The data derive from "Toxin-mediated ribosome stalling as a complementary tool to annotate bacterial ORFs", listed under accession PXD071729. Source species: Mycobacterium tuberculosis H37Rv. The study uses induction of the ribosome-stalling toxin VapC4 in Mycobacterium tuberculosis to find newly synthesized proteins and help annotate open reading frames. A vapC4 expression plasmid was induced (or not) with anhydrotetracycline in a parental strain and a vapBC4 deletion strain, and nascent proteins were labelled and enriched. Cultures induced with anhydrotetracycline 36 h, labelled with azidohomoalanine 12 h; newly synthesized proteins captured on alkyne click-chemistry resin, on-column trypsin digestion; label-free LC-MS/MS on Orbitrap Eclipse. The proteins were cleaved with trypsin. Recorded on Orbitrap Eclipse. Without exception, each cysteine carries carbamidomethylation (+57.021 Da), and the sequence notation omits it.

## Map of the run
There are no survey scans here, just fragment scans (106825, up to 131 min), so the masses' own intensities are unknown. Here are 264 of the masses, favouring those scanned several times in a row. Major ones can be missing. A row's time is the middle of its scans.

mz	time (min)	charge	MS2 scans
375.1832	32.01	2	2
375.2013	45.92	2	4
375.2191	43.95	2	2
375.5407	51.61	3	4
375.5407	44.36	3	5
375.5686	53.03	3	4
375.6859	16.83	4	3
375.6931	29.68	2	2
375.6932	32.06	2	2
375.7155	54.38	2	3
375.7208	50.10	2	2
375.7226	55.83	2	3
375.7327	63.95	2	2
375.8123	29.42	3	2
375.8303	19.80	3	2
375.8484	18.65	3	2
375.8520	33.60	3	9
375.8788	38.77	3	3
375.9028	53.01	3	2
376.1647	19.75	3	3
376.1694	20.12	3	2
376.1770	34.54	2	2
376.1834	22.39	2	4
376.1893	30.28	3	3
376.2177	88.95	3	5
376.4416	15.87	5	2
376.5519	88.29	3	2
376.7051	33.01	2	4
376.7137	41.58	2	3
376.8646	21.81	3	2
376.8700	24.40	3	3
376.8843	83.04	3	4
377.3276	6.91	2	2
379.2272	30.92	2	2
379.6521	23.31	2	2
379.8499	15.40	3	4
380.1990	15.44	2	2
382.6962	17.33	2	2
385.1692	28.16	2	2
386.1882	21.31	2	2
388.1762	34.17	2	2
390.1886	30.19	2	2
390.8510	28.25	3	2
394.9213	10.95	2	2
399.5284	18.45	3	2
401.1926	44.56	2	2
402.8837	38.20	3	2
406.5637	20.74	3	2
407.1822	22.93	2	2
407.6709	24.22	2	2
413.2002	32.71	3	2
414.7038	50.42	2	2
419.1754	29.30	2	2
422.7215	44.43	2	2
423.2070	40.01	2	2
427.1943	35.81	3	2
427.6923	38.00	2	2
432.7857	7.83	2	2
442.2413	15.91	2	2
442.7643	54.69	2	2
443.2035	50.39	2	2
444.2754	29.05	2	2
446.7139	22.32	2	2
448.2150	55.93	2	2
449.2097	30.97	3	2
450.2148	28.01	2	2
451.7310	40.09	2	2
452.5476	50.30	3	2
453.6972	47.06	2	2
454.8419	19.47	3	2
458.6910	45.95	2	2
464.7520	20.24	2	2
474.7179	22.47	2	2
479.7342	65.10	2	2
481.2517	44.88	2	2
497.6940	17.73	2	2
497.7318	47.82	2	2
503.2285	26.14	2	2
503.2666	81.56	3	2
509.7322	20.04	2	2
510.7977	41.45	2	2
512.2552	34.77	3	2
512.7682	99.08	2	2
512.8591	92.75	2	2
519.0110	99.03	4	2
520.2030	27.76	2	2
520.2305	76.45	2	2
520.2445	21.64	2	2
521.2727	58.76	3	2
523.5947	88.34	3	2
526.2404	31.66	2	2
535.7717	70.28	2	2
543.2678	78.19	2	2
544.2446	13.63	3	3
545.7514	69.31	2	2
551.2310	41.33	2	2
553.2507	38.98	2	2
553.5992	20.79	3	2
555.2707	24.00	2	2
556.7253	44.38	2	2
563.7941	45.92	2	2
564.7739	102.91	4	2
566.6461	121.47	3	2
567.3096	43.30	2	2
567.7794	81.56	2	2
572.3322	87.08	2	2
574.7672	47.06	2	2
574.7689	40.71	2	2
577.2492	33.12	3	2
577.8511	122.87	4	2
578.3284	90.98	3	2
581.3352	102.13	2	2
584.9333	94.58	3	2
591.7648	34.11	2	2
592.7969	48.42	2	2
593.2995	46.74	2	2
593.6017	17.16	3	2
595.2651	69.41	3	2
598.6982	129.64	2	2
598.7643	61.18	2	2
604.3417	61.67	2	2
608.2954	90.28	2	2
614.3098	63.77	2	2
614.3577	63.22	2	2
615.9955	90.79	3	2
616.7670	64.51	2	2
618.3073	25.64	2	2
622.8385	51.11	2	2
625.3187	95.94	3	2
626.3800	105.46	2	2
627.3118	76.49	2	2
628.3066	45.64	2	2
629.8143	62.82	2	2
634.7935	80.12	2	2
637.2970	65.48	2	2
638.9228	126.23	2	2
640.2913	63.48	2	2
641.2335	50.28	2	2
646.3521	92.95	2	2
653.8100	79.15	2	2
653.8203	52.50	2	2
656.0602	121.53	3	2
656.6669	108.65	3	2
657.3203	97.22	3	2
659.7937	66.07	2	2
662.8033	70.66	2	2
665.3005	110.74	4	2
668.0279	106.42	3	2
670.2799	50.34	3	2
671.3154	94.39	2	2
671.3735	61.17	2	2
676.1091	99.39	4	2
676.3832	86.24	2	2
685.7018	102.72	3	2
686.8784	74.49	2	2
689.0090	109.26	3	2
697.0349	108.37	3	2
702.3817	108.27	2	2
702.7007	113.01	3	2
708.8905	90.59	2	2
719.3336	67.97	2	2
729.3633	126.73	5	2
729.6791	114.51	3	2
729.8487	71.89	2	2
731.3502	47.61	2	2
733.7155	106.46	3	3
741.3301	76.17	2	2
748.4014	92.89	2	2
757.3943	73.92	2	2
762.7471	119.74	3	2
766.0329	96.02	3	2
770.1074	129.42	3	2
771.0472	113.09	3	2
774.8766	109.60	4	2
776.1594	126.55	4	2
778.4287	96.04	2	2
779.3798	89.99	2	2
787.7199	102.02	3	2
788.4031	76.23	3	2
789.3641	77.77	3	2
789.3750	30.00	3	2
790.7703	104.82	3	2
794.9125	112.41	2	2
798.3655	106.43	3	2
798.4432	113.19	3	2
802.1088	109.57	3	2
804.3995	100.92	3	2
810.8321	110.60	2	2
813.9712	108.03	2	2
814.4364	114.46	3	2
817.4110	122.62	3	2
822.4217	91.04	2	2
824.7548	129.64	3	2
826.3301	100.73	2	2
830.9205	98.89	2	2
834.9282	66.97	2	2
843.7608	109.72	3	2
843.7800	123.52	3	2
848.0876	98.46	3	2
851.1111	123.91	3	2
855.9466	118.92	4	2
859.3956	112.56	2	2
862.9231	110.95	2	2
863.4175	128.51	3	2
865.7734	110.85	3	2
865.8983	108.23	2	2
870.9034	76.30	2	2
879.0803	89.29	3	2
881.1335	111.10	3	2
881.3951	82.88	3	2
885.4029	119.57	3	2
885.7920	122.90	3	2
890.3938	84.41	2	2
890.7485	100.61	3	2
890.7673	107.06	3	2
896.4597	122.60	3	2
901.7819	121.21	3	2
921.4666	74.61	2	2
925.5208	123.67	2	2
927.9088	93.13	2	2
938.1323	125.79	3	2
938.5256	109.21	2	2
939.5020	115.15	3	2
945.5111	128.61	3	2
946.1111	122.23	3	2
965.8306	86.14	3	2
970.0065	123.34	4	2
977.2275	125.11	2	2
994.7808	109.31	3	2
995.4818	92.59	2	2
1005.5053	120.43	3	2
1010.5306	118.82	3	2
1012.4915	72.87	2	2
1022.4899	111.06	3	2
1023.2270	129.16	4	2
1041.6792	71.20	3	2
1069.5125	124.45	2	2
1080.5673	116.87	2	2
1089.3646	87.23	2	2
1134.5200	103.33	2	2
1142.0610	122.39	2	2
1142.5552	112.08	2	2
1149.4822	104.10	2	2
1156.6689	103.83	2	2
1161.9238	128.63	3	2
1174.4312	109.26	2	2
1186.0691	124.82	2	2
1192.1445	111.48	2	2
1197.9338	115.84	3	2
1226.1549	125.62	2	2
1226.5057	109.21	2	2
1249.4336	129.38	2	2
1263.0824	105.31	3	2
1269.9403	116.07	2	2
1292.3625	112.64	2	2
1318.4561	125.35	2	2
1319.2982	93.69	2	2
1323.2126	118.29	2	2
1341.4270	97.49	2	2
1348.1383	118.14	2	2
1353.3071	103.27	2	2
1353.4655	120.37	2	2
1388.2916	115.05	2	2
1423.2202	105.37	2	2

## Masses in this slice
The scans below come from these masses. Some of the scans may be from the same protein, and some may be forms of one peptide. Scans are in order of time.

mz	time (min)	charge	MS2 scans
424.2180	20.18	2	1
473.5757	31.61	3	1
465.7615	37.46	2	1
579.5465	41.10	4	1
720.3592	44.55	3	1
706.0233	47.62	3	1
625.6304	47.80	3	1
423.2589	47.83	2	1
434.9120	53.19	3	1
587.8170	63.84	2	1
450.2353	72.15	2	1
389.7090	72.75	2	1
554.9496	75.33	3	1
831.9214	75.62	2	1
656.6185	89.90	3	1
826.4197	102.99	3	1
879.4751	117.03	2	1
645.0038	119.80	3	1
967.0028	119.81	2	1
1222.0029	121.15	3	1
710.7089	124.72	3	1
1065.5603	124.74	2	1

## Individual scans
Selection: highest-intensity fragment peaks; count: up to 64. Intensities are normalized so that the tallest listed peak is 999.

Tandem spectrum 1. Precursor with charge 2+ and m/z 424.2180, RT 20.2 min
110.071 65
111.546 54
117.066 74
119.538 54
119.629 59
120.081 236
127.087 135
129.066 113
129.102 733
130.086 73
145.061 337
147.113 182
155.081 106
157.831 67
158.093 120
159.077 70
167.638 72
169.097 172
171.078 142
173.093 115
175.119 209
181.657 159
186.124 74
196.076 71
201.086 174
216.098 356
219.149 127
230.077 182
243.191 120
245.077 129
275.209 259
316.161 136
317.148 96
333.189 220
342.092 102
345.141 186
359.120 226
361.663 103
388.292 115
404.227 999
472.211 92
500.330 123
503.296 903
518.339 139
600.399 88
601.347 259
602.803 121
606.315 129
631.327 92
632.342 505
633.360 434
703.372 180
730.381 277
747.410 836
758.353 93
Top candidate: SGAEVATGR
Probability correct: 0.99
Protein: Peptidyl-tRNA hydrolase (pth, P9WHN7)
Identified fragments: 117.066 is a2 | 145.061 is b2 | 158.093 is y1-NH3 | 175.119 is y1 | 216.098 is b3 | 316.161 is y3-NH3 | 317.148 is a4 | 333.189 is y3 | 345.141 is b4 | 404.227 is y4 | 503.296 is y5 | 632.342 is y6 | 703.372 is y7

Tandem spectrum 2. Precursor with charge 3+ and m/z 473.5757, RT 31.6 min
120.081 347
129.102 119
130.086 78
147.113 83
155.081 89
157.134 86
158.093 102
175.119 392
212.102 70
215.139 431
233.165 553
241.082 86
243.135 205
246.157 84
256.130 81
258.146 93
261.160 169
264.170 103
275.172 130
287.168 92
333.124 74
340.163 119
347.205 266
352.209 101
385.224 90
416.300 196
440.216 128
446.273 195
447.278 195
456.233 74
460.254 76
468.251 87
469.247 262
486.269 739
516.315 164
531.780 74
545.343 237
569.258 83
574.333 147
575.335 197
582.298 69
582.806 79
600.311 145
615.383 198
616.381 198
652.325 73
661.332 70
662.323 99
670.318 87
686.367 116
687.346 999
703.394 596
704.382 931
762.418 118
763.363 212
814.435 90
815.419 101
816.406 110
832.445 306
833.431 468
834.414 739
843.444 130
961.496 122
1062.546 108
Top candidate: PGTTTEESAELKR
Probability correct: 0.65
Competing matches: PGTTTEESAEIKR - 0.35
Protein: Insertion element IS6110 uncharacterized 12.0 kDa protein (Rv0795, P9WKH5) (or a close relative)
Identified fragments (first sequence): 155.081 is b2 | 158.093 is y1-NH3 | 175.119 is y1 | 256.130 is b3 | 264.170 is y4-H2O^2 | 352.209 is y6^2 | 416.300 is y3 | 440.216 is b5-H2O | 531.780 is y9^2 | 545.343 is y4 | 569.258 is b6-H2O | 582.298 is y10^2 | 616.381 is y5 | 652.325 is y12-H2O^2 | 661.332 is y12^2 | 814.435 is y7-H2O | 815.419 is y7-NH3 | 832.445 is y7 | 961.496 is y8 | 1062.546 is y9

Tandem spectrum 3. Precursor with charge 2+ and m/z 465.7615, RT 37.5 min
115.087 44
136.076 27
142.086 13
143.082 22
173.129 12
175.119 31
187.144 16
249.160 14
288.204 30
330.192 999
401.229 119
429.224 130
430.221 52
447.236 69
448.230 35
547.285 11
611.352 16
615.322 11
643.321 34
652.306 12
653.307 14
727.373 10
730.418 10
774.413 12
Top candidate: RYPPELR
Probability correct: 0.90
Protein: Insertion element IS6110 uncharacterized 12.0 kDa protein (Rv0795, P9WKH5) (or a close relative)
Identified fragments: 136.076 is Y immonium | 175.119 is y1 | 288.204 is y2 | 611.352 is y5 | 615.322 is a5 | 643.321 is b5 | 774.413 is y6

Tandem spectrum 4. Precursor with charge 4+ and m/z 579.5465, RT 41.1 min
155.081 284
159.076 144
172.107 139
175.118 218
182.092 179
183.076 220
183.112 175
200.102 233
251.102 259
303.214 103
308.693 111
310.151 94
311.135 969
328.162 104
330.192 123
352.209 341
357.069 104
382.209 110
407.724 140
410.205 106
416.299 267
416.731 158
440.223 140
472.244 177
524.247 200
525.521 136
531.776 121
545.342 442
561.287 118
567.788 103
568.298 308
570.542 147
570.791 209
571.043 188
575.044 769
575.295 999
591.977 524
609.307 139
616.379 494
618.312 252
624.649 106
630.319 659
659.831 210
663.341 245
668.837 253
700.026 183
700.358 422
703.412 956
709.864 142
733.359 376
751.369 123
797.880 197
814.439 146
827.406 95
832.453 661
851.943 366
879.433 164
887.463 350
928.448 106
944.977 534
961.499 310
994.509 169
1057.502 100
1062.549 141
Top candidate: QAQVDAGARPGTTTEESAELKR
Probability correct: 0.65
Competing matches: QAQVDAGARPGTTTEESAEIKR - 0.35
Protein: Insertion element IS6110 uncharacterized 12.0 kDa protein (Rv0795, P9WKH5) (or a close relative)
Identified fragments (first sequence): 155.081 is int PG | 159.076 is int GT | 172.107 is a2 | 175.118 is y1 | 182.092 is b2-H2O | 183.076 is b2-NH3 | 200.102 is b2 | 303.214 is y2 | 308.693 is y5^2 | 310.151 is b3-H2O | 311.135 is b3-NH3 | 328.162 is b3 | 352.209 is y6^2 | 407.724 is y7-H2O^2 | 410.205 is b4-NH3 | 416.299 is y3 | 416.731 is y7^2 | 440.223 is b9-H2O^2 | 472.244 is y8-H2O^2 | 524.247 is b5-H2O | 531.776 is y9^2 | 545.342 is y4 | 567.788 is b12-H2O^2 | 568.298 is y16^3 | 575.044 is parent-H2O^4 | 575.295 is parent-NH3^4 | 591.977 is y17^3 | 616.379 is y5 | 618.312 is b13-H2O^2 | 630.319 is y18^3 | 663.341 is y19^3 | 668.837 is b14-H2O^2 | 703.412 is y6 | 709.864 is y13^2 | 733.359 is b15-H2O^2 | 797.880 is b16-H2O^2 | 814.439 is y7-H2O | 832.453 is y7 | 851.943 is y16^2 | 887.463 is y17^2 | 944.977 is y18^2 | 961.499 is y8 | 994.509 is b10 | 1062.549 is y9

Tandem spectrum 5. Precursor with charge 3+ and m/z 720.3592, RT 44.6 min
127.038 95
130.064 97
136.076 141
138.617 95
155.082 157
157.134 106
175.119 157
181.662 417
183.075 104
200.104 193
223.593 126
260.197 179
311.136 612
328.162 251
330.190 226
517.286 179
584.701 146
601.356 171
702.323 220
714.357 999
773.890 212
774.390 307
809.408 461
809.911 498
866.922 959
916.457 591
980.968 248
Top candidate: QAQVDAGARPGTTTEESAELK
Probability correct: 0.60
Competing matches: QAQVDAGARPGTTTEESAEIK - 0.30
Protein: Insertion element IS6110 uncharacterized 12.0 kDa protein (Rv0795, P9WKH5) (or a close relative)
Identified fragments (first sequence): 155.082 is int PG | 183.075 is b2-NH3 | 200.104 is b2 | 260.197 is y2 | 311.136 is b3-NH3 | 328.162 is b3 | 714.357 is parent-H2O^3 | 773.890 is y15^2 | 774.390 is y15^2 iso1 | 809.408 is y16^2 | 809.911 is y16^2 iso1 | 866.922 is y17^2 | 916.457 is y18^2

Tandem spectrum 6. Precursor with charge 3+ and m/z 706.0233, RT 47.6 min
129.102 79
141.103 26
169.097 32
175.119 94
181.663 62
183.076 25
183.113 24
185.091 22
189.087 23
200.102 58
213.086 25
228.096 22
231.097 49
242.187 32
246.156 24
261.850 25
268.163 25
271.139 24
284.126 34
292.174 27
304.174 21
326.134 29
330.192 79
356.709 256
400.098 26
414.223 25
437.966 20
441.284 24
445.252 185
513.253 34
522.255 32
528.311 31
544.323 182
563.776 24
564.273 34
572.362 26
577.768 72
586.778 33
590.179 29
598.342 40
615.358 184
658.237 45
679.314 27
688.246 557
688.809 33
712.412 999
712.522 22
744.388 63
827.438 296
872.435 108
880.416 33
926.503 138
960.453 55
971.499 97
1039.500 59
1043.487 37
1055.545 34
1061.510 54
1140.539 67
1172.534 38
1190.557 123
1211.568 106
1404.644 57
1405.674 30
Top candidate: LKGAASSEESTEVDPAVAQAR
Probability correct: 0.99
Protein: Uncharacterized protein Rv1324 (Rv1324, P9WG61)
Identified fragments: 141.103 is b3-H2O^2 | 169.097 is int PA | 175.119 is y1 | 185.091 is int DP-CO | 189.087 is int ST | 200.102 is int AQ | 213.086 is int DP | 231.097 is int TE | 242.187 is b2 | 246.156 is y2 | 268.163 is int PAV | 271.139 is int AQA | 284.126 is int DPA | 356.709 is y7^2 | 414.223 is y8^2 | 441.284 is b5 | 445.252 is y4 | 522.255 is b11-H2O^2 | 528.311 is b6 | 544.323 is y5 | 586.778 is b12-H2O^2 | 712.412 is y7 | 744.388 is b8 | 827.438 is y8 | 926.503 is y9 | 960.453 is b10 | 1043.487 is b11-H2O | 1055.545 is y10 | 1061.510 is b11 | 1172.534 is b12-H2O | 1190.557 is b12 | 1404.644 is b14

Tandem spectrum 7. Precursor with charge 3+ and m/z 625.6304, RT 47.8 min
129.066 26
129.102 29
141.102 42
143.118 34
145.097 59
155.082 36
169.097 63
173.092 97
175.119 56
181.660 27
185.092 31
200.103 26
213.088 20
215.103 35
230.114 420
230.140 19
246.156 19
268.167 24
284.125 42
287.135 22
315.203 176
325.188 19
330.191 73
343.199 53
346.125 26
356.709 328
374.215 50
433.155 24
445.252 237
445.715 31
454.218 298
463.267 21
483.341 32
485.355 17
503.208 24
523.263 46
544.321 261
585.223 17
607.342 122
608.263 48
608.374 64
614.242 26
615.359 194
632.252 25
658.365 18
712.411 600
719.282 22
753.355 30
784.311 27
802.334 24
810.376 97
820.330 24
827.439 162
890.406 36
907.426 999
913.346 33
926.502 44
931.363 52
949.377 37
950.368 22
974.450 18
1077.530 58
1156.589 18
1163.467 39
Relative to scan 6, the neutral mass is about 241.18 Da lighter. Shared peaks include scan 6's y1, y2, y4, y5, y7, y7^2, y8 and y9. Moved by the same mass: that scan's b5 to 200.103 (b3 here), b6 to 287.135 (b4 here), b8 to 503.208 (b6 here), b10 to 719.282 (b8 here), b11 to 820.330 (b9 here).
Top candidate: GAASSEESTEVDPAVAQAR
Probability correct: 0.99
Protein: Uncharacterized protein Rv1324 (Rv1324, P9WG61)
Identified fragments: 129.066 is b2 | 141.102 is int PA-CO | 169.097 is int PA | 175.119 is y1 | 185.092 is int DP-CO | 200.103 is b3 | 213.088 is int DP | 215.103 is int VD | 246.156 is y2 | 268.167 is int PAV | 284.125 is int DPA | 287.135 is b4 | 346.125 is int SEE | 356.709 is y7^2 | 374.215 is y3 | 433.155 is int SSEE | 445.252 is y4 | 503.208 is b6 | 544.321 is y5 | 614.242 is b7-H2O | 615.359 is y6 | 632.252 is b7 | 712.411 is y7 | 719.282 is b8 | 820.330 is b9 | 827.439 is y8 | 926.502 is y9 | 931.363 is b10-H2O | 949.377 is b10 | 1156.589 is y11 | 1163.467 is b12
Further peaks fit a co-eluting peptide: TAGLPGTEGQYR, 2+, precursor 625.31. Ions: 173.092 is b2 | 230.114 is b3 | 343.199 is b4 | 523.263 is y4 | 753.355 is y6 | 810.376 is y7 | 907.426 is y8 | 1077.530 is y10

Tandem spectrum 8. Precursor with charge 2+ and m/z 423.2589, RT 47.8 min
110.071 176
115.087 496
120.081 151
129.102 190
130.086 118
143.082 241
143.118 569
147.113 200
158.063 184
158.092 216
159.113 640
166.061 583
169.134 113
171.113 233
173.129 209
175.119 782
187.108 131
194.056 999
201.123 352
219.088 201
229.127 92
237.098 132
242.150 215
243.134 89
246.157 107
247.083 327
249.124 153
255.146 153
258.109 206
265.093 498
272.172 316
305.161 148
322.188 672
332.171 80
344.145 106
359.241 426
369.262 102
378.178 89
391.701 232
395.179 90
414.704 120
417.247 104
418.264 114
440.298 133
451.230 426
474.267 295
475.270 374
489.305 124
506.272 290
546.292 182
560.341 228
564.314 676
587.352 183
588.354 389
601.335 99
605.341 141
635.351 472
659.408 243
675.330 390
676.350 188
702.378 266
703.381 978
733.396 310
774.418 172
Top candidate: SVVAALGTK
Probability correct: 0.90
Protein: Peptidyl-tRNA hydrolase (pth, P9WHN7)
Identified fragments: 129.102 is y1-H2O | 130.086 is y1-NH3 | 147.113 is y1 | 159.113 is a2 | 187.108 is b2 | 201.123 is y4-NH3^2 | 418.264 is y4 | 489.305 is y5 | 560.341 is y6 | 659.408 is y7
Further peaks fit a co-eluting peptide: AADLDLAR, 2+, precursor 422.73. Ions: 143.082 is b2 | 175.119 is y1 | 246.157 is y2 | 258.109 is b3 | 359.241 is y3 | 474.267 is y4 | 587.352 is y5 | 702.378 is y6

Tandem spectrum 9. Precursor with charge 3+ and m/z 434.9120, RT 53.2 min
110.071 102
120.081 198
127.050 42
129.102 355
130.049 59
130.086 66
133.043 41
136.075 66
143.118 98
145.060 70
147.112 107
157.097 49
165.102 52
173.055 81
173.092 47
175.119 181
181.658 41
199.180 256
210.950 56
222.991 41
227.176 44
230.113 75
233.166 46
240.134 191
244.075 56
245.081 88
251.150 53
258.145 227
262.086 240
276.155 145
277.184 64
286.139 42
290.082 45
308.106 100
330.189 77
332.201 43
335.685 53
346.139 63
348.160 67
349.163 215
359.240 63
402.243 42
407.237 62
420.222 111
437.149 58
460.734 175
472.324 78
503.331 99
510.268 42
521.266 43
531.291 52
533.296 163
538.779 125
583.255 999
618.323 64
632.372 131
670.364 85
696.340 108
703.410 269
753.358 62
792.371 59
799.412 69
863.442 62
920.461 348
Top candidate: LLGVGCAETVRK
Probability correct: 0.99
Protein: Insertion element IS6110 uncharacterized 12.0 kDa protein (Rv0795, P9WKH5)
Identified fragments: 129.102 is y1-H2O | 130.086 is y1-NH3 | 133.043 is C(cam) immonium | 147.112 is y1 | 199.180 is a2 | 227.176 is b2 | 460.734 is y8^2 | 503.331 is y4 | 510.268 is y9^2 | 538.779 is y10^2 | 632.372 is y5 | 703.410 is y6 | 863.442 is y7 | 920.461 is y8

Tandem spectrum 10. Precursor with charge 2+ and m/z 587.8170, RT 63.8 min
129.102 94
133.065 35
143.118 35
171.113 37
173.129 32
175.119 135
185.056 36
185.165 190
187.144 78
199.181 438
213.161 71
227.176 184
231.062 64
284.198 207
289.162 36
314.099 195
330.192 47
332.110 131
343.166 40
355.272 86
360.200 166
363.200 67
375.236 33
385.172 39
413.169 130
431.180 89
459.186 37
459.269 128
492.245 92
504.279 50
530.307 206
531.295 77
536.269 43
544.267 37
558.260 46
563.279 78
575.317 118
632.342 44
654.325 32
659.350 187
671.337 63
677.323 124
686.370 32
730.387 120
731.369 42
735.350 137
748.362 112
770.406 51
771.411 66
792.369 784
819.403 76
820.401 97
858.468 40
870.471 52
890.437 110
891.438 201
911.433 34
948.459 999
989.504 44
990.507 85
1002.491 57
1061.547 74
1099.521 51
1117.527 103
Compared with scan 9, this peptide measures about 128.09 Da lighter. Shared peaks include scan 9's b2. Shifted by that mass: that scan's y4 to 375.236 (y3 here), y5 to 504.279 (y4 here), y6 to 575.317 (y5 here), y7 to 735.350 (y6 here), y8 to 792.369 (y7 here).
Top candidate: LLGVGCAETVR
Probability correct: 0.99
Protein: Insertion element IS6110 uncharacterized 12.0 kDa protein (Rv0795, P9WKH5)
Identified fragments: 143.118 is int LG-CO | 171.113 is int LG | 175.119 is y1 | 199.181 is a2 | 227.176 is b2 | 284.198 is b3 | 375.236 is y3 | 504.279 is y4 | 575.317 is y5 | 735.350 is y6 | 792.369 is y7 | 891.438 is y8 | 948.459 is y9 | 1061.547 is y10
Further peaks fit a co-eluting peptide: LVSQNEVVAAANAESTR, 3+, precursor 586.97. Ions: 213.161 is b2 | 363.200 is y3 | 492.245 is y4 | 563.279 is y5 | 671.337 is b6 | 677.323 is y6 | 748.362 is y7 | 770.406 is b7 | 819.403 is y8 | 890.437 is y9 | 989.504 is y10

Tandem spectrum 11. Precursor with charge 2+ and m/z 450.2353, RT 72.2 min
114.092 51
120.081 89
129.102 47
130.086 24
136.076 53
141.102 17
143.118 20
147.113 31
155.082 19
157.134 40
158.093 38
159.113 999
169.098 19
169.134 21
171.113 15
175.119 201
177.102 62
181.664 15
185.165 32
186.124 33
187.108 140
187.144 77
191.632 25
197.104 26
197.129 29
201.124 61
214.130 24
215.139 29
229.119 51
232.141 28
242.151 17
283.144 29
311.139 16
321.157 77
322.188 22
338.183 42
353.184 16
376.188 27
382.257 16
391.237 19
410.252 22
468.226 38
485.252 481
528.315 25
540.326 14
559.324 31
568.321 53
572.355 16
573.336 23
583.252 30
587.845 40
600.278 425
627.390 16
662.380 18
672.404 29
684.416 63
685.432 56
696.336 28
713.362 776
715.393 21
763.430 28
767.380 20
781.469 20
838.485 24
Top candidate: SVIDFYR
Probability correct: 0.99
Protein: Conserved protein (Rv0911, I6XA34)
Identified fragments: 120.081 is F immonium | 136.076 is Y immonium | 158.093 is y1-NH3 | 159.113 is a2 | 169.098 is b2-H2O | 175.119 is y1 | 187.108 is b2 | 201.124 is int ID-CO | 229.119 is int ID | 283.144 is int FY-CO | 311.139 is int FY | 321.157 is y2-NH3 | 338.183 is y2 | 376.188 is int IDF | 468.226 is y3-NH3 | 485.252 is y3 | 583.252 is y4-NH3 | 600.278 is y4 | 696.336 is y5-NH3 | 713.362 is y5
Further peaks fit a co-eluting peptide: GRPVTGPGNRPLK, 3+, precursor 450.27. Ions: 147.113 is y1 | 214.130 is b2 | 410.252 is b4 | 568.321 is b6 | 627.390 is y5 | 684.416 is y6 | 781.469 is y7 | 838.485 is y8

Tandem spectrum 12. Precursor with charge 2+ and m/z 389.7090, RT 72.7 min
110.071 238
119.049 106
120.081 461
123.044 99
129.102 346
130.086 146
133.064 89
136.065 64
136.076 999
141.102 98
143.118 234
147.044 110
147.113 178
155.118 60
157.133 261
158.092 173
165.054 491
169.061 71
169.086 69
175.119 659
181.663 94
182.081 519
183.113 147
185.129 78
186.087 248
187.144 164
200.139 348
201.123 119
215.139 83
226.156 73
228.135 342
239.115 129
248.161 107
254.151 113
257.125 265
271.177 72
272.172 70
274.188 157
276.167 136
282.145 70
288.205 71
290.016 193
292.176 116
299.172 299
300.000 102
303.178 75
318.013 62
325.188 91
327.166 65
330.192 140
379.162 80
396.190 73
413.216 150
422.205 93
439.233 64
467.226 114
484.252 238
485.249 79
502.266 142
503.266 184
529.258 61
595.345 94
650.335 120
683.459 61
Top candidate: NLANALY
Probability correct: 0.70
Competing matches: another sequence or form - 0.30
Protein: Uncharacterized protein Rv1324 (Rv1324, P9WG61), if the peptide is right
Identified fragments: 136.076 is Y immonium | 182.081 is y1 | 200.139 is a2 | 228.135 is b2 | 257.125 is int ANA | 271.177 is a3 | 282.145 is b3-NH3 | 299.172 is b3 | 396.190 is b4-NH3 | 413.216 is b4 | 467.226 is b5-NH3 | 484.252 is b5

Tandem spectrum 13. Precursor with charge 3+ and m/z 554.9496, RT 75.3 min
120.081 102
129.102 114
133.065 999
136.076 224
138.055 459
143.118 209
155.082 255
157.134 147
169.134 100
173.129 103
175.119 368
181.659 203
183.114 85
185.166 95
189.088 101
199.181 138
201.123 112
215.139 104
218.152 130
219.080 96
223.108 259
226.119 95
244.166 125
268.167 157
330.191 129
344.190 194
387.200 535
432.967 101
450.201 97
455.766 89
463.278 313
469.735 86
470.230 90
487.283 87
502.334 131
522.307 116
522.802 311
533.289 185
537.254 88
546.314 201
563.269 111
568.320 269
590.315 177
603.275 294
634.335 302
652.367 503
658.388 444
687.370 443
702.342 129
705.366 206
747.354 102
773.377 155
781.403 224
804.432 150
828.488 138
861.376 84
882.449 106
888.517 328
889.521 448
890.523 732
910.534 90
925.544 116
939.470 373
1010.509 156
Top candidate: SYQAILDANPGSVEAK
Probability correct: 0.90
Protein: Uncharacterized protein Rv1324 (Rv1324, P9WG61)
Identified fragments: 129.102 is y1-H2O | 136.076 is Y immonium | 201.123 is y2-NH3 | 218.152 is y2 | 223.108 is a2 | 344.190 is y7^2 | 450.201 is b4 | 533.289 is y5 | 590.315 is y6 | 634.335 is y13-NH3^2 | 687.370 is y7 | 773.377 is b7-H2O

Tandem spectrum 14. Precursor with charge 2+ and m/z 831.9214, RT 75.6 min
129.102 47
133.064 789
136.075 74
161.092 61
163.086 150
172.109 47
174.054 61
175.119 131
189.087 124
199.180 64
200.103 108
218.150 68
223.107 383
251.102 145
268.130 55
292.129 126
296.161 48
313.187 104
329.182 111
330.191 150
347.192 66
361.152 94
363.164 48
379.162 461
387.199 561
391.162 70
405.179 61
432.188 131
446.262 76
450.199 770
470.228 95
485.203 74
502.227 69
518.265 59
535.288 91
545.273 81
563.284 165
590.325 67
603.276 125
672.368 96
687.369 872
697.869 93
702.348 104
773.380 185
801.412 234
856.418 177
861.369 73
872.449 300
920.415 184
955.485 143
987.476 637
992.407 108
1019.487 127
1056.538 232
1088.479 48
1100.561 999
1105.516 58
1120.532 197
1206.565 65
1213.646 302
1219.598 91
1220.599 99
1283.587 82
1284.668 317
The same neutral mass as scan 13, in a different charge state and at about the same time. The peaks in common include that scan's b4, y2 and y7.
Top candidate: SYQAILDANPGSVEAK
Probability correct: 0.99
Protein: Uncharacterized protein Rv1324 (Rv1324, P9WG61)
Identified fragments: 129.102 is y1-H2O | 136.075 is Y immonium | 172.109 is int QA-CO | 200.103 is int QA | 218.150 is y2 | 223.107 is a2 | 251.102 is b2 | 292.129 is int YQ | 313.187 is int QAI | 329.182 is y3-H2O | 347.192 is y3 | 361.152 is b3-H2O | 363.164 is int YQA | 379.162 is b3 | 432.188 is b4-H2O | 446.262 is y4 | 450.199 is b4 | 470.228 is int PGSVE | 535.288 is a5 | 545.273 is b5-H2O | 563.284 is b5 | 687.369 is y7 | 697.869 is y14-H2O^2 | 773.380 is b7-H2O | 801.412 is y8 | 872.449 is y9 | 987.476 is y10 | 1100.561 is y11 | 1213.646 is y12

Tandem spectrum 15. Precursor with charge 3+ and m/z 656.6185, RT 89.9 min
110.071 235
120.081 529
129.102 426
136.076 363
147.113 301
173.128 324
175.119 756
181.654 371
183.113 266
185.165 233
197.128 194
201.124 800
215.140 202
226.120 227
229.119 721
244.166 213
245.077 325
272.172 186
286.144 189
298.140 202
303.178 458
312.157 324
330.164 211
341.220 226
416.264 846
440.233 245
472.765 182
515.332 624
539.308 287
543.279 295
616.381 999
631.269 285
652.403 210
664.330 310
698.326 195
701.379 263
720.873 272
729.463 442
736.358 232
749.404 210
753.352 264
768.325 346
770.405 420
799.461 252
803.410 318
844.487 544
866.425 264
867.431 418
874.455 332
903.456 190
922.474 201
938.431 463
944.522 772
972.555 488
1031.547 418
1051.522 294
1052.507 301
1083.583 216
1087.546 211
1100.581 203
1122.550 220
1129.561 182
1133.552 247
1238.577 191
Top candidate: [Gln->pyro-Glu]-QADEFTCSSCFLVQHR
Probability correct: 0.90
Protein: dUTPase (Rv2699c, I6YA17)
Identified fragments: 110.071 is H immonium | 120.081 is F immonium | 175.119 is y1 | 440.233 is y3 | 539.308 is y4 | 799.461 is y6 | 1133.552 is y9
Further peaks fit a co-eluting peptide: IDGTHQTLQGADLTVIGAR, 3+, precursor 656.02. Ions: 229.119 is b2 | 303.178 is y3 | 416.264 is y4 | 515.332 is y5 | 616.381 is y6 | 729.463 is y7 | 753.352 is b7 | 844.487 is y8 | 1051.522 is b10 | 1122.550 is b11

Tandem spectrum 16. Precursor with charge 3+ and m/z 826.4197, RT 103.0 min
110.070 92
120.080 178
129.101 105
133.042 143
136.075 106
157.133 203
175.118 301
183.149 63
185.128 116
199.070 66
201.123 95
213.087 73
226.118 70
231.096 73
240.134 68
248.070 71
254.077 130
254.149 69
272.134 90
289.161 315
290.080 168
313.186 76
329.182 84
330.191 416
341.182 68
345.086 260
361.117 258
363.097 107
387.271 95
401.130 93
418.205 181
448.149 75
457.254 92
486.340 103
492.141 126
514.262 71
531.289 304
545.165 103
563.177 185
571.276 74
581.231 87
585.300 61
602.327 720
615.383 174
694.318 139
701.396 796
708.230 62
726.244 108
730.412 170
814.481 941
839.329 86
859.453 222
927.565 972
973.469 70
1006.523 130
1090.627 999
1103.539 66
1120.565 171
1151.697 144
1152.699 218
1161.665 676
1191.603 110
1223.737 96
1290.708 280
Top candidate: ALSTPSGVTEITEANFEDEVIVR
Probability correct: 0.99
Protein: Uncharacterized protein Rv1324 (Rv1324, P9WG61)
Identified fragments: 120.080 is F immonium | 157.133 is a2 | 175.118 is y1 | 185.128 is b2 | 254.149 is b3-H2O | 387.271 is y3 | 486.340 is y4 | 615.383 is y5 | 730.412 is y6 | 859.453 is y7 | 1006.523 is y8 | 1103.539 is y20^2 | 1120.565 is y9 | 1191.603 is y10
Further peaks fit a co-eluting peptide: DSCEAYLLVALENR, 2+, precursor 826.90. Ions: 289.161 is y2 | 363.097 is b3 | 418.205 is y3 | 492.141 is b4 | 531.289 is y4 | 563.177 is b5 | 602.327 is y5 | 701.396 is y6 | 726.244 is b6 | 814.481 is y7 | 839.329 is b7 | 927.565 is y8 | 1090.627 is y9 | 1161.665 is y10 | 1290.708 is y11

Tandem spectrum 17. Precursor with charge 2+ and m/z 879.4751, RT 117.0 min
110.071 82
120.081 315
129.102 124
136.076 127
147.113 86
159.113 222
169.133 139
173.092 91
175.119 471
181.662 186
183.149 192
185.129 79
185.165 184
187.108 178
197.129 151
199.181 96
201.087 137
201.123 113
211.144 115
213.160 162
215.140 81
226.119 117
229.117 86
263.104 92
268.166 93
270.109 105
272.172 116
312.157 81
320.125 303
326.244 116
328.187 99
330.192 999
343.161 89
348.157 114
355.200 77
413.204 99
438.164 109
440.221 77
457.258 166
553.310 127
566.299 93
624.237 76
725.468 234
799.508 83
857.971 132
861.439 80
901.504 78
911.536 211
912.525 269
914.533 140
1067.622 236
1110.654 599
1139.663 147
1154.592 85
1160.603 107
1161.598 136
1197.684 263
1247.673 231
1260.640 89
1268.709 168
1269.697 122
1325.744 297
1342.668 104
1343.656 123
Top candidate: FDGLGASPVDLVVALER
Probability correct: 0.99
Protein: Probable acyl-CoA dehydrogenase FadE32 (fadE32, P96845)
Identified fragments: 120.081 is F immonium | 175.119 is y1 | 263.104 is b2 | 312.157 is int PVD | 320.125 is b3 | 328.187 is int VDL | 343.161 is int DGLG | 355.200 is int ASPV | 799.508 is y7 | 914.533 is y8 | 1110.654 is y10 | 1197.684 is y11 | 1325.744 is y13

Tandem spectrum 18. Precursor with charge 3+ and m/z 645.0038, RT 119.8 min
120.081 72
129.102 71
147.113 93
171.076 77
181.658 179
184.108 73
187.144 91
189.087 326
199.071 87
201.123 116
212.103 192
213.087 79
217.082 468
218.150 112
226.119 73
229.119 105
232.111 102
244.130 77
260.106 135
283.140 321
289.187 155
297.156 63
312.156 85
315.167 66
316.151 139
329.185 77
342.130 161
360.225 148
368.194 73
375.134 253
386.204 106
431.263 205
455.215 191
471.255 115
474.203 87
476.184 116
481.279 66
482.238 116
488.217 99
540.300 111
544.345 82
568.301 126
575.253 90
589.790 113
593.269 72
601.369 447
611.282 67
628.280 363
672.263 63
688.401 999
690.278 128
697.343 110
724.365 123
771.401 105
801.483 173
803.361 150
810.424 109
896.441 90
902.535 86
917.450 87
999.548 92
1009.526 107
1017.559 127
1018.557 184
Top candidate: SEVCVDLLDTLSGLAAAAK
Probability correct: 0.99
Protein: Uncharacterized protein Rv1324 (Rv1324, P9WG61)
Identified fragments: 129.102 is y1-H2O | 147.113 is y1 | 189.087 is a2 | 199.071 is b2-H2O | 201.123 is y2-NH3 | 217.082 is b2 | 218.150 is y2 | 229.119 is int EV | 232.111 is int VC-CO | 260.106 is int VC | 289.187 is y3 | 316.151 is b3 | 329.185 is int SGLA | 360.225 is y4 | 375.134 is int CVD | 431.263 is y5 | 474.203 is int VCVD | 476.184 is b4 | 488.217 is int EVCV | 544.345 is y6 | 575.253 is b5 | 601.369 is y7 | 672.263 is b6-H2O | 688.401 is y8 | 690.278 is b6 | 801.483 is y9 | 803.361 is b7 | 902.535 is y10 | 999.548 is y11-H2O | 1017.559 is y11

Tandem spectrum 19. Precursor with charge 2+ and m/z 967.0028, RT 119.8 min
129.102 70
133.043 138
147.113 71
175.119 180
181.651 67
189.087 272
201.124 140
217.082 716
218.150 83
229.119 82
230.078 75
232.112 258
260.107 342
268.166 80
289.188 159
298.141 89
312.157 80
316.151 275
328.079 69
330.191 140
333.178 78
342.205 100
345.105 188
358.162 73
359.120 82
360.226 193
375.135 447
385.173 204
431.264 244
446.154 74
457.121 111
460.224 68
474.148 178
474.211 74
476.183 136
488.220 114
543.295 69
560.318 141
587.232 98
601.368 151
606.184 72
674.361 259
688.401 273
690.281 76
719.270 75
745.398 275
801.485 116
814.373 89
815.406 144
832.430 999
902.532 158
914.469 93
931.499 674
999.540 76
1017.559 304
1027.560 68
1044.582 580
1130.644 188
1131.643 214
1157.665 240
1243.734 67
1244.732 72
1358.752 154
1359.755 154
The same neutral mass as scan 18, at another charge and at about the same time. Recurring here: scan 18's y3, y4, y5, y7, y8, y9, y10 and y11.
Top candidate: SEVCVDLLDTLSGLAAAAK
Probability correct: 0.99
Protein: Uncharacterized protein Rv1324 (Rv1324, P9WG61)
Identified fragments: 129.102 is y1-H2O | 133.043 is C(cam) immonium | 147.113 is y1 | 189.087 is a2 | 201.124 is y2-NH3 | 217.082 is b2 | 218.150 is y2 | 289.188 is y3 | 298.141 is b3-H2O | 316.151 is b3 | 342.205 is int DLL | 360.226 is y4 | 375.135 is int CVD | 431.264 is y5 | 476.183 is b4 | 488.220 is int EVCV | 601.368 is y7 | 688.401 is y8 | 690.281 is b6 | 801.485 is y9 | 902.532 is y10 | 999.540 is y11-H2O | 1017.559 is y11 | 1130.644 is y12 | 1131.643 is y12 iso1 | 1243.734 is y13 | 1244.732 is y13 iso1 | 1358.752 is y14 | 1359.755 is y14 iso1
Further peaks fit a co-eluting peptide: DNDELVGAVLCSAGDDLLLVSANGQSIR, 3+, precursor 967.81. Ions: 175.119 is y1 | 230.078 is b2 | 345.105 is b3 | 474.148 is b4 | 560.318 is y5 | 587.232 is b5 | 674.361 is y6 | 745.398 is y7 | 832.430 is y8 | 931.499 is y9 | 1044.582 is y10 | 1157.665 is y11

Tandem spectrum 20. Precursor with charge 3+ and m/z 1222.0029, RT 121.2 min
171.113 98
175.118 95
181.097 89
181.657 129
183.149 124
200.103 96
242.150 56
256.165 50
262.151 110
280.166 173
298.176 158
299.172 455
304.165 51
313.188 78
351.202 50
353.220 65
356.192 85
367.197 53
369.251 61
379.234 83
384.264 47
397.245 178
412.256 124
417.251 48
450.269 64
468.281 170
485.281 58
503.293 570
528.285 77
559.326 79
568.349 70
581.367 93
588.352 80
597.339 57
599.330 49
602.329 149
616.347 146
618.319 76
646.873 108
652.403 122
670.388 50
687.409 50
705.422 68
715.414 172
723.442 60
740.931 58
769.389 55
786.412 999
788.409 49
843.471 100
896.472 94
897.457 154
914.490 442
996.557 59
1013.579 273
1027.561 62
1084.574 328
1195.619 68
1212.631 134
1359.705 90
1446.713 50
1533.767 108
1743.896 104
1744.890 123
Top candidate: VAQIFGVQAVPTVVALAAGQPISSFQGLQPADQLSR
Probability correct: 0.99
Protein: Uncharacterized protein Rv1324 (Rv1324, P9WG61)
Identified fragments: 171.113 is b2 | 175.118 is y1 | 200.103 is int AQ | 242.150 is int QI | 256.165 is int ALA | 262.151 is y2 | 280.166 is int VPT-H2O | 298.176 is int VPT | 299.172 is b3 | 304.165 is int FGV | 313.188 is int AQI | 356.192 is int GVQA | 397.245 is int VPTV | 412.256 is b4 | 417.251 is int IFGV | 468.281 is int PTVVA | 485.281 is y4-H2O | 503.293 is y4 | 559.326 is b5 | 581.367 is int PTVVAL | 588.352 is a6 | 616.347 is b6 | 618.319 is y5 | 715.414 is b7 | 769.389 is y7-NH3 | 786.412 is y7 | 843.471 is b8 | 996.557 is b10-NH3 | 1013.579 is b10 | 1027.561 is y9 | 1084.574 is y10 | 1195.619 is y11-NH3 | 1212.631 is y11 | 1359.705 is y12 | 1533.767 is y14 | 1743.896 is y16 | 1744.890 is y16 iso1

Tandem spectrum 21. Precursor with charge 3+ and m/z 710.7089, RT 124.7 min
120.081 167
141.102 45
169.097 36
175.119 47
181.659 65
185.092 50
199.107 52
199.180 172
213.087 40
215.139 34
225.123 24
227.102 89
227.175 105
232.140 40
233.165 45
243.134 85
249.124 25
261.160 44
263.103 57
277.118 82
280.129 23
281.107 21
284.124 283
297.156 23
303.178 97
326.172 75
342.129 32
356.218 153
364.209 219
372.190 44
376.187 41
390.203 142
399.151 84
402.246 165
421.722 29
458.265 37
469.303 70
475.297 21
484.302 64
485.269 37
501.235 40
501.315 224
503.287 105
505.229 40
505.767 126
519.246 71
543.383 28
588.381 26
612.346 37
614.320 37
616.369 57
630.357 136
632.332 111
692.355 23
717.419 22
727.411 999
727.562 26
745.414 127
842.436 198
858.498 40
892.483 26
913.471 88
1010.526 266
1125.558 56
Top candidate: LIELFELFDPADPEVVAGR
Probability correct: 0.99
Protein: Uncharacterized protein Rv1324 (Rv1324, P9WG61)
Identified fragments: 120.081 is F immonium | 141.102 is int PA-CO | 169.097 is int PA | 175.119 is y1 | 185.092 is int DP-CO | 199.107 is int PE-CO | 199.180 is a2 | 213.087 is int DP | 215.139 is int IE-CO | 225.123 is int IE-H2O | 227.102 is int PE | 227.175 is b2 | 232.140 is y2 | 233.165 is int LF-CO | 243.134 is int IE | 249.124 is int FE-CO | 261.160 is int LF | 263.103 is int FD | 277.118 is int FE | 284.124 is int DPA | 303.178 is y3 | 326.172 is int PEV | 342.129 is int DPE | 356.218 is b3 | 364.209 is y7^2 | 372.190 is int ELF-H2O | 376.187 is int LFD | 390.203 is int ELF | 399.151 is int DPAD | 402.246 is y4 | 421.722 is y8^2 | 469.303 is b4 | 501.315 is y5 | 503.287 is int IELF | 505.229 is int ELFD | 505.767 is y10^2 | 519.246 is int ELFE | 612.346 is y6-H2O | 616.369 is b5 | 630.357 is y6 | 717.419 is a6 | 727.411 is y7 | 745.414 is b6 | 842.436 is y8 | 858.498 is b7 | 913.471 is y9 | 1010.526 is y10 | 1125.558 is y11

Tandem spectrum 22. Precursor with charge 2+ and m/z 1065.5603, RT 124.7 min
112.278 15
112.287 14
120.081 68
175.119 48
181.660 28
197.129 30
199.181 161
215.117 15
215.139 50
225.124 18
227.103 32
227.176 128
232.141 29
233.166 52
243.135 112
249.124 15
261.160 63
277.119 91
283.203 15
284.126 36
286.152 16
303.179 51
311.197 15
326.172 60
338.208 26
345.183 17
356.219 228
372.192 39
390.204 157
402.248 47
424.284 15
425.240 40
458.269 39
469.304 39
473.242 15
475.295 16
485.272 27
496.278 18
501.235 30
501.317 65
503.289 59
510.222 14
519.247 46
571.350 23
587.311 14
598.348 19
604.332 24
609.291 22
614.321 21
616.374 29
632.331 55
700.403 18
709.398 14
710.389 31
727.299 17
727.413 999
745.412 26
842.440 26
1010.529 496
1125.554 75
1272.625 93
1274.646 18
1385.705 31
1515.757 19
The same neutral mass as scan 21, in a different charge state and at about the same time. The peaks in common include that scan's y2, y3, y4, y5, y7, y8, y10 and y11.
Top candidate: LIELFELFDPADPEVVAGR
Probability correct: 0.99
Protein: Uncharacterized protein Rv1324 (Rv1324, P9WG61)
Identified fragments: 120.081 is F immonium | 175.119 is y1 | 199.181 is a2 | 215.117 is y2-NH3 | 215.139 is int IE-CO | 225.124 is int IE-H2O | 227.103 is int PE | 227.176 is b2 | 232.141 is y2 | 233.166 is int LF-CO | 243.135 is int IE | 249.124 is int FE-CO | 261.160 is int LF | 277.119 is int FE | 284.126 is int DPA | 286.152 is y3-NH3 | 303.179 is y3 | 326.172 is int PEV | 338.208 is b3-H2O | 356.219 is b3 | 372.192 is int ELF-H2O | 390.204 is int ELF | 402.248 is y4 | 425.240 is int PEVV | 469.304 is b4 | 473.242 is int LFDP | 496.278 is int PEVVA | 501.317 is y5 | 503.289 is int IELF | 510.222 is int PADPE | 519.247 is int ELFE | 609.291 is int PADPEV | 616.374 is b5 | 709.398 is y7-H2O | 710.389 is y7-NH3 | 727.413 is y7 | 745.412 is b6 | 842.440 is y8 | 1010.529 is y10 | 1125.554 is y11 | 1272.625 is y12 | 1385.705 is y13

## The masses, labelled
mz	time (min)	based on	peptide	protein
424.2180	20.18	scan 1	SGAEVATGR	pth
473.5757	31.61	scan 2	PGTTTEESAELKR (I or L uncertain)	Rv0795 (or a close relative)
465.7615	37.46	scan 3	RYPPELR	Rv0795 (or a close relative)
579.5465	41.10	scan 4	QAQVDAGARPGTTTEESAELKR (I or L uncertain)	Rv0795 (or a close relative)
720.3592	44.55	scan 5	QAQVDAGARPGTTTEESAELK (I or L uncertain)	Rv0795 (or a close relative)
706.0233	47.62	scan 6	LKGAASSEESTEVDPAVAQAR	Rv1324
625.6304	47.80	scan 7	GAASSEESTEVDPAVAQAR	Rv1324
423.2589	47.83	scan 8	SVVAALGTK	pth
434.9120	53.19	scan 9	LLGVGCAETVRK	Rv0795
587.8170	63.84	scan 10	LLGVGCAETVR	Rv0795
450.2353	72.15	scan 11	SVIDFYR	Conserved protein (I6XA34)
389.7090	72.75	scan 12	NLANALY (uncertain)	Rv1324, if the peptide is right
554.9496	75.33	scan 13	SYQAILDANPGSVEAK	Rv1324
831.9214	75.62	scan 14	SYQAILDANPGSVEAK	Rv1324
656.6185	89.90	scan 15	[Gln->pyro-Glu]-QADEFTCSSCFLVQHR	dUTPase (I6YA17)
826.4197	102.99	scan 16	ALSTPSGVTEITEANFEDEVIVR	Rv1324
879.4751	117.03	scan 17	FDGLGASPVDLVVALER	fadE32
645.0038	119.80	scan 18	SEVCVDLLDTLSGLAAAAK	Rv1324
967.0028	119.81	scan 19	SEVCVDLLDTLSGLAAAAK	Rv1324
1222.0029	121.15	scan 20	VAQIFGVQAVPTVVALAAGQPISSFQGLQPADQLSR	Rv1324
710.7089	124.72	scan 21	LIELFELFDPADPEVVAGR	Rv1324
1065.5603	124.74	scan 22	LIELFELFDPADPEVVAGR	Rv1324

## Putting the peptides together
- Scans 1 and 8: 2 peptides of Peptidyl-tRNA hydrolase (pth, P9WHN7). These scans cover residues 46-54 and 120-128 of its 191 residues.
- Scans 2, 3, 4, 5, 9 and 10: 6 peptides of Insertion element IS6110 uncharacterized 12.0 kDa protein (Rv0795, P9WKH5). These scans cover residues 8-14, 41-52 and 56-77 of its 108 residues. 4 of the peptides could also come from a close relative.
- Scans 6, 7, 13, 14, 16, 18, 19, 20, 21 and 22: 7 peptides of Uncharacterized protein Rv1324 (Rv1324, P9WG61). These scans cover residues 38-60, 75-93, 109-144, 157-177, 191-206 and 278-296 of its 304 residues. Scan 12 may belong here too.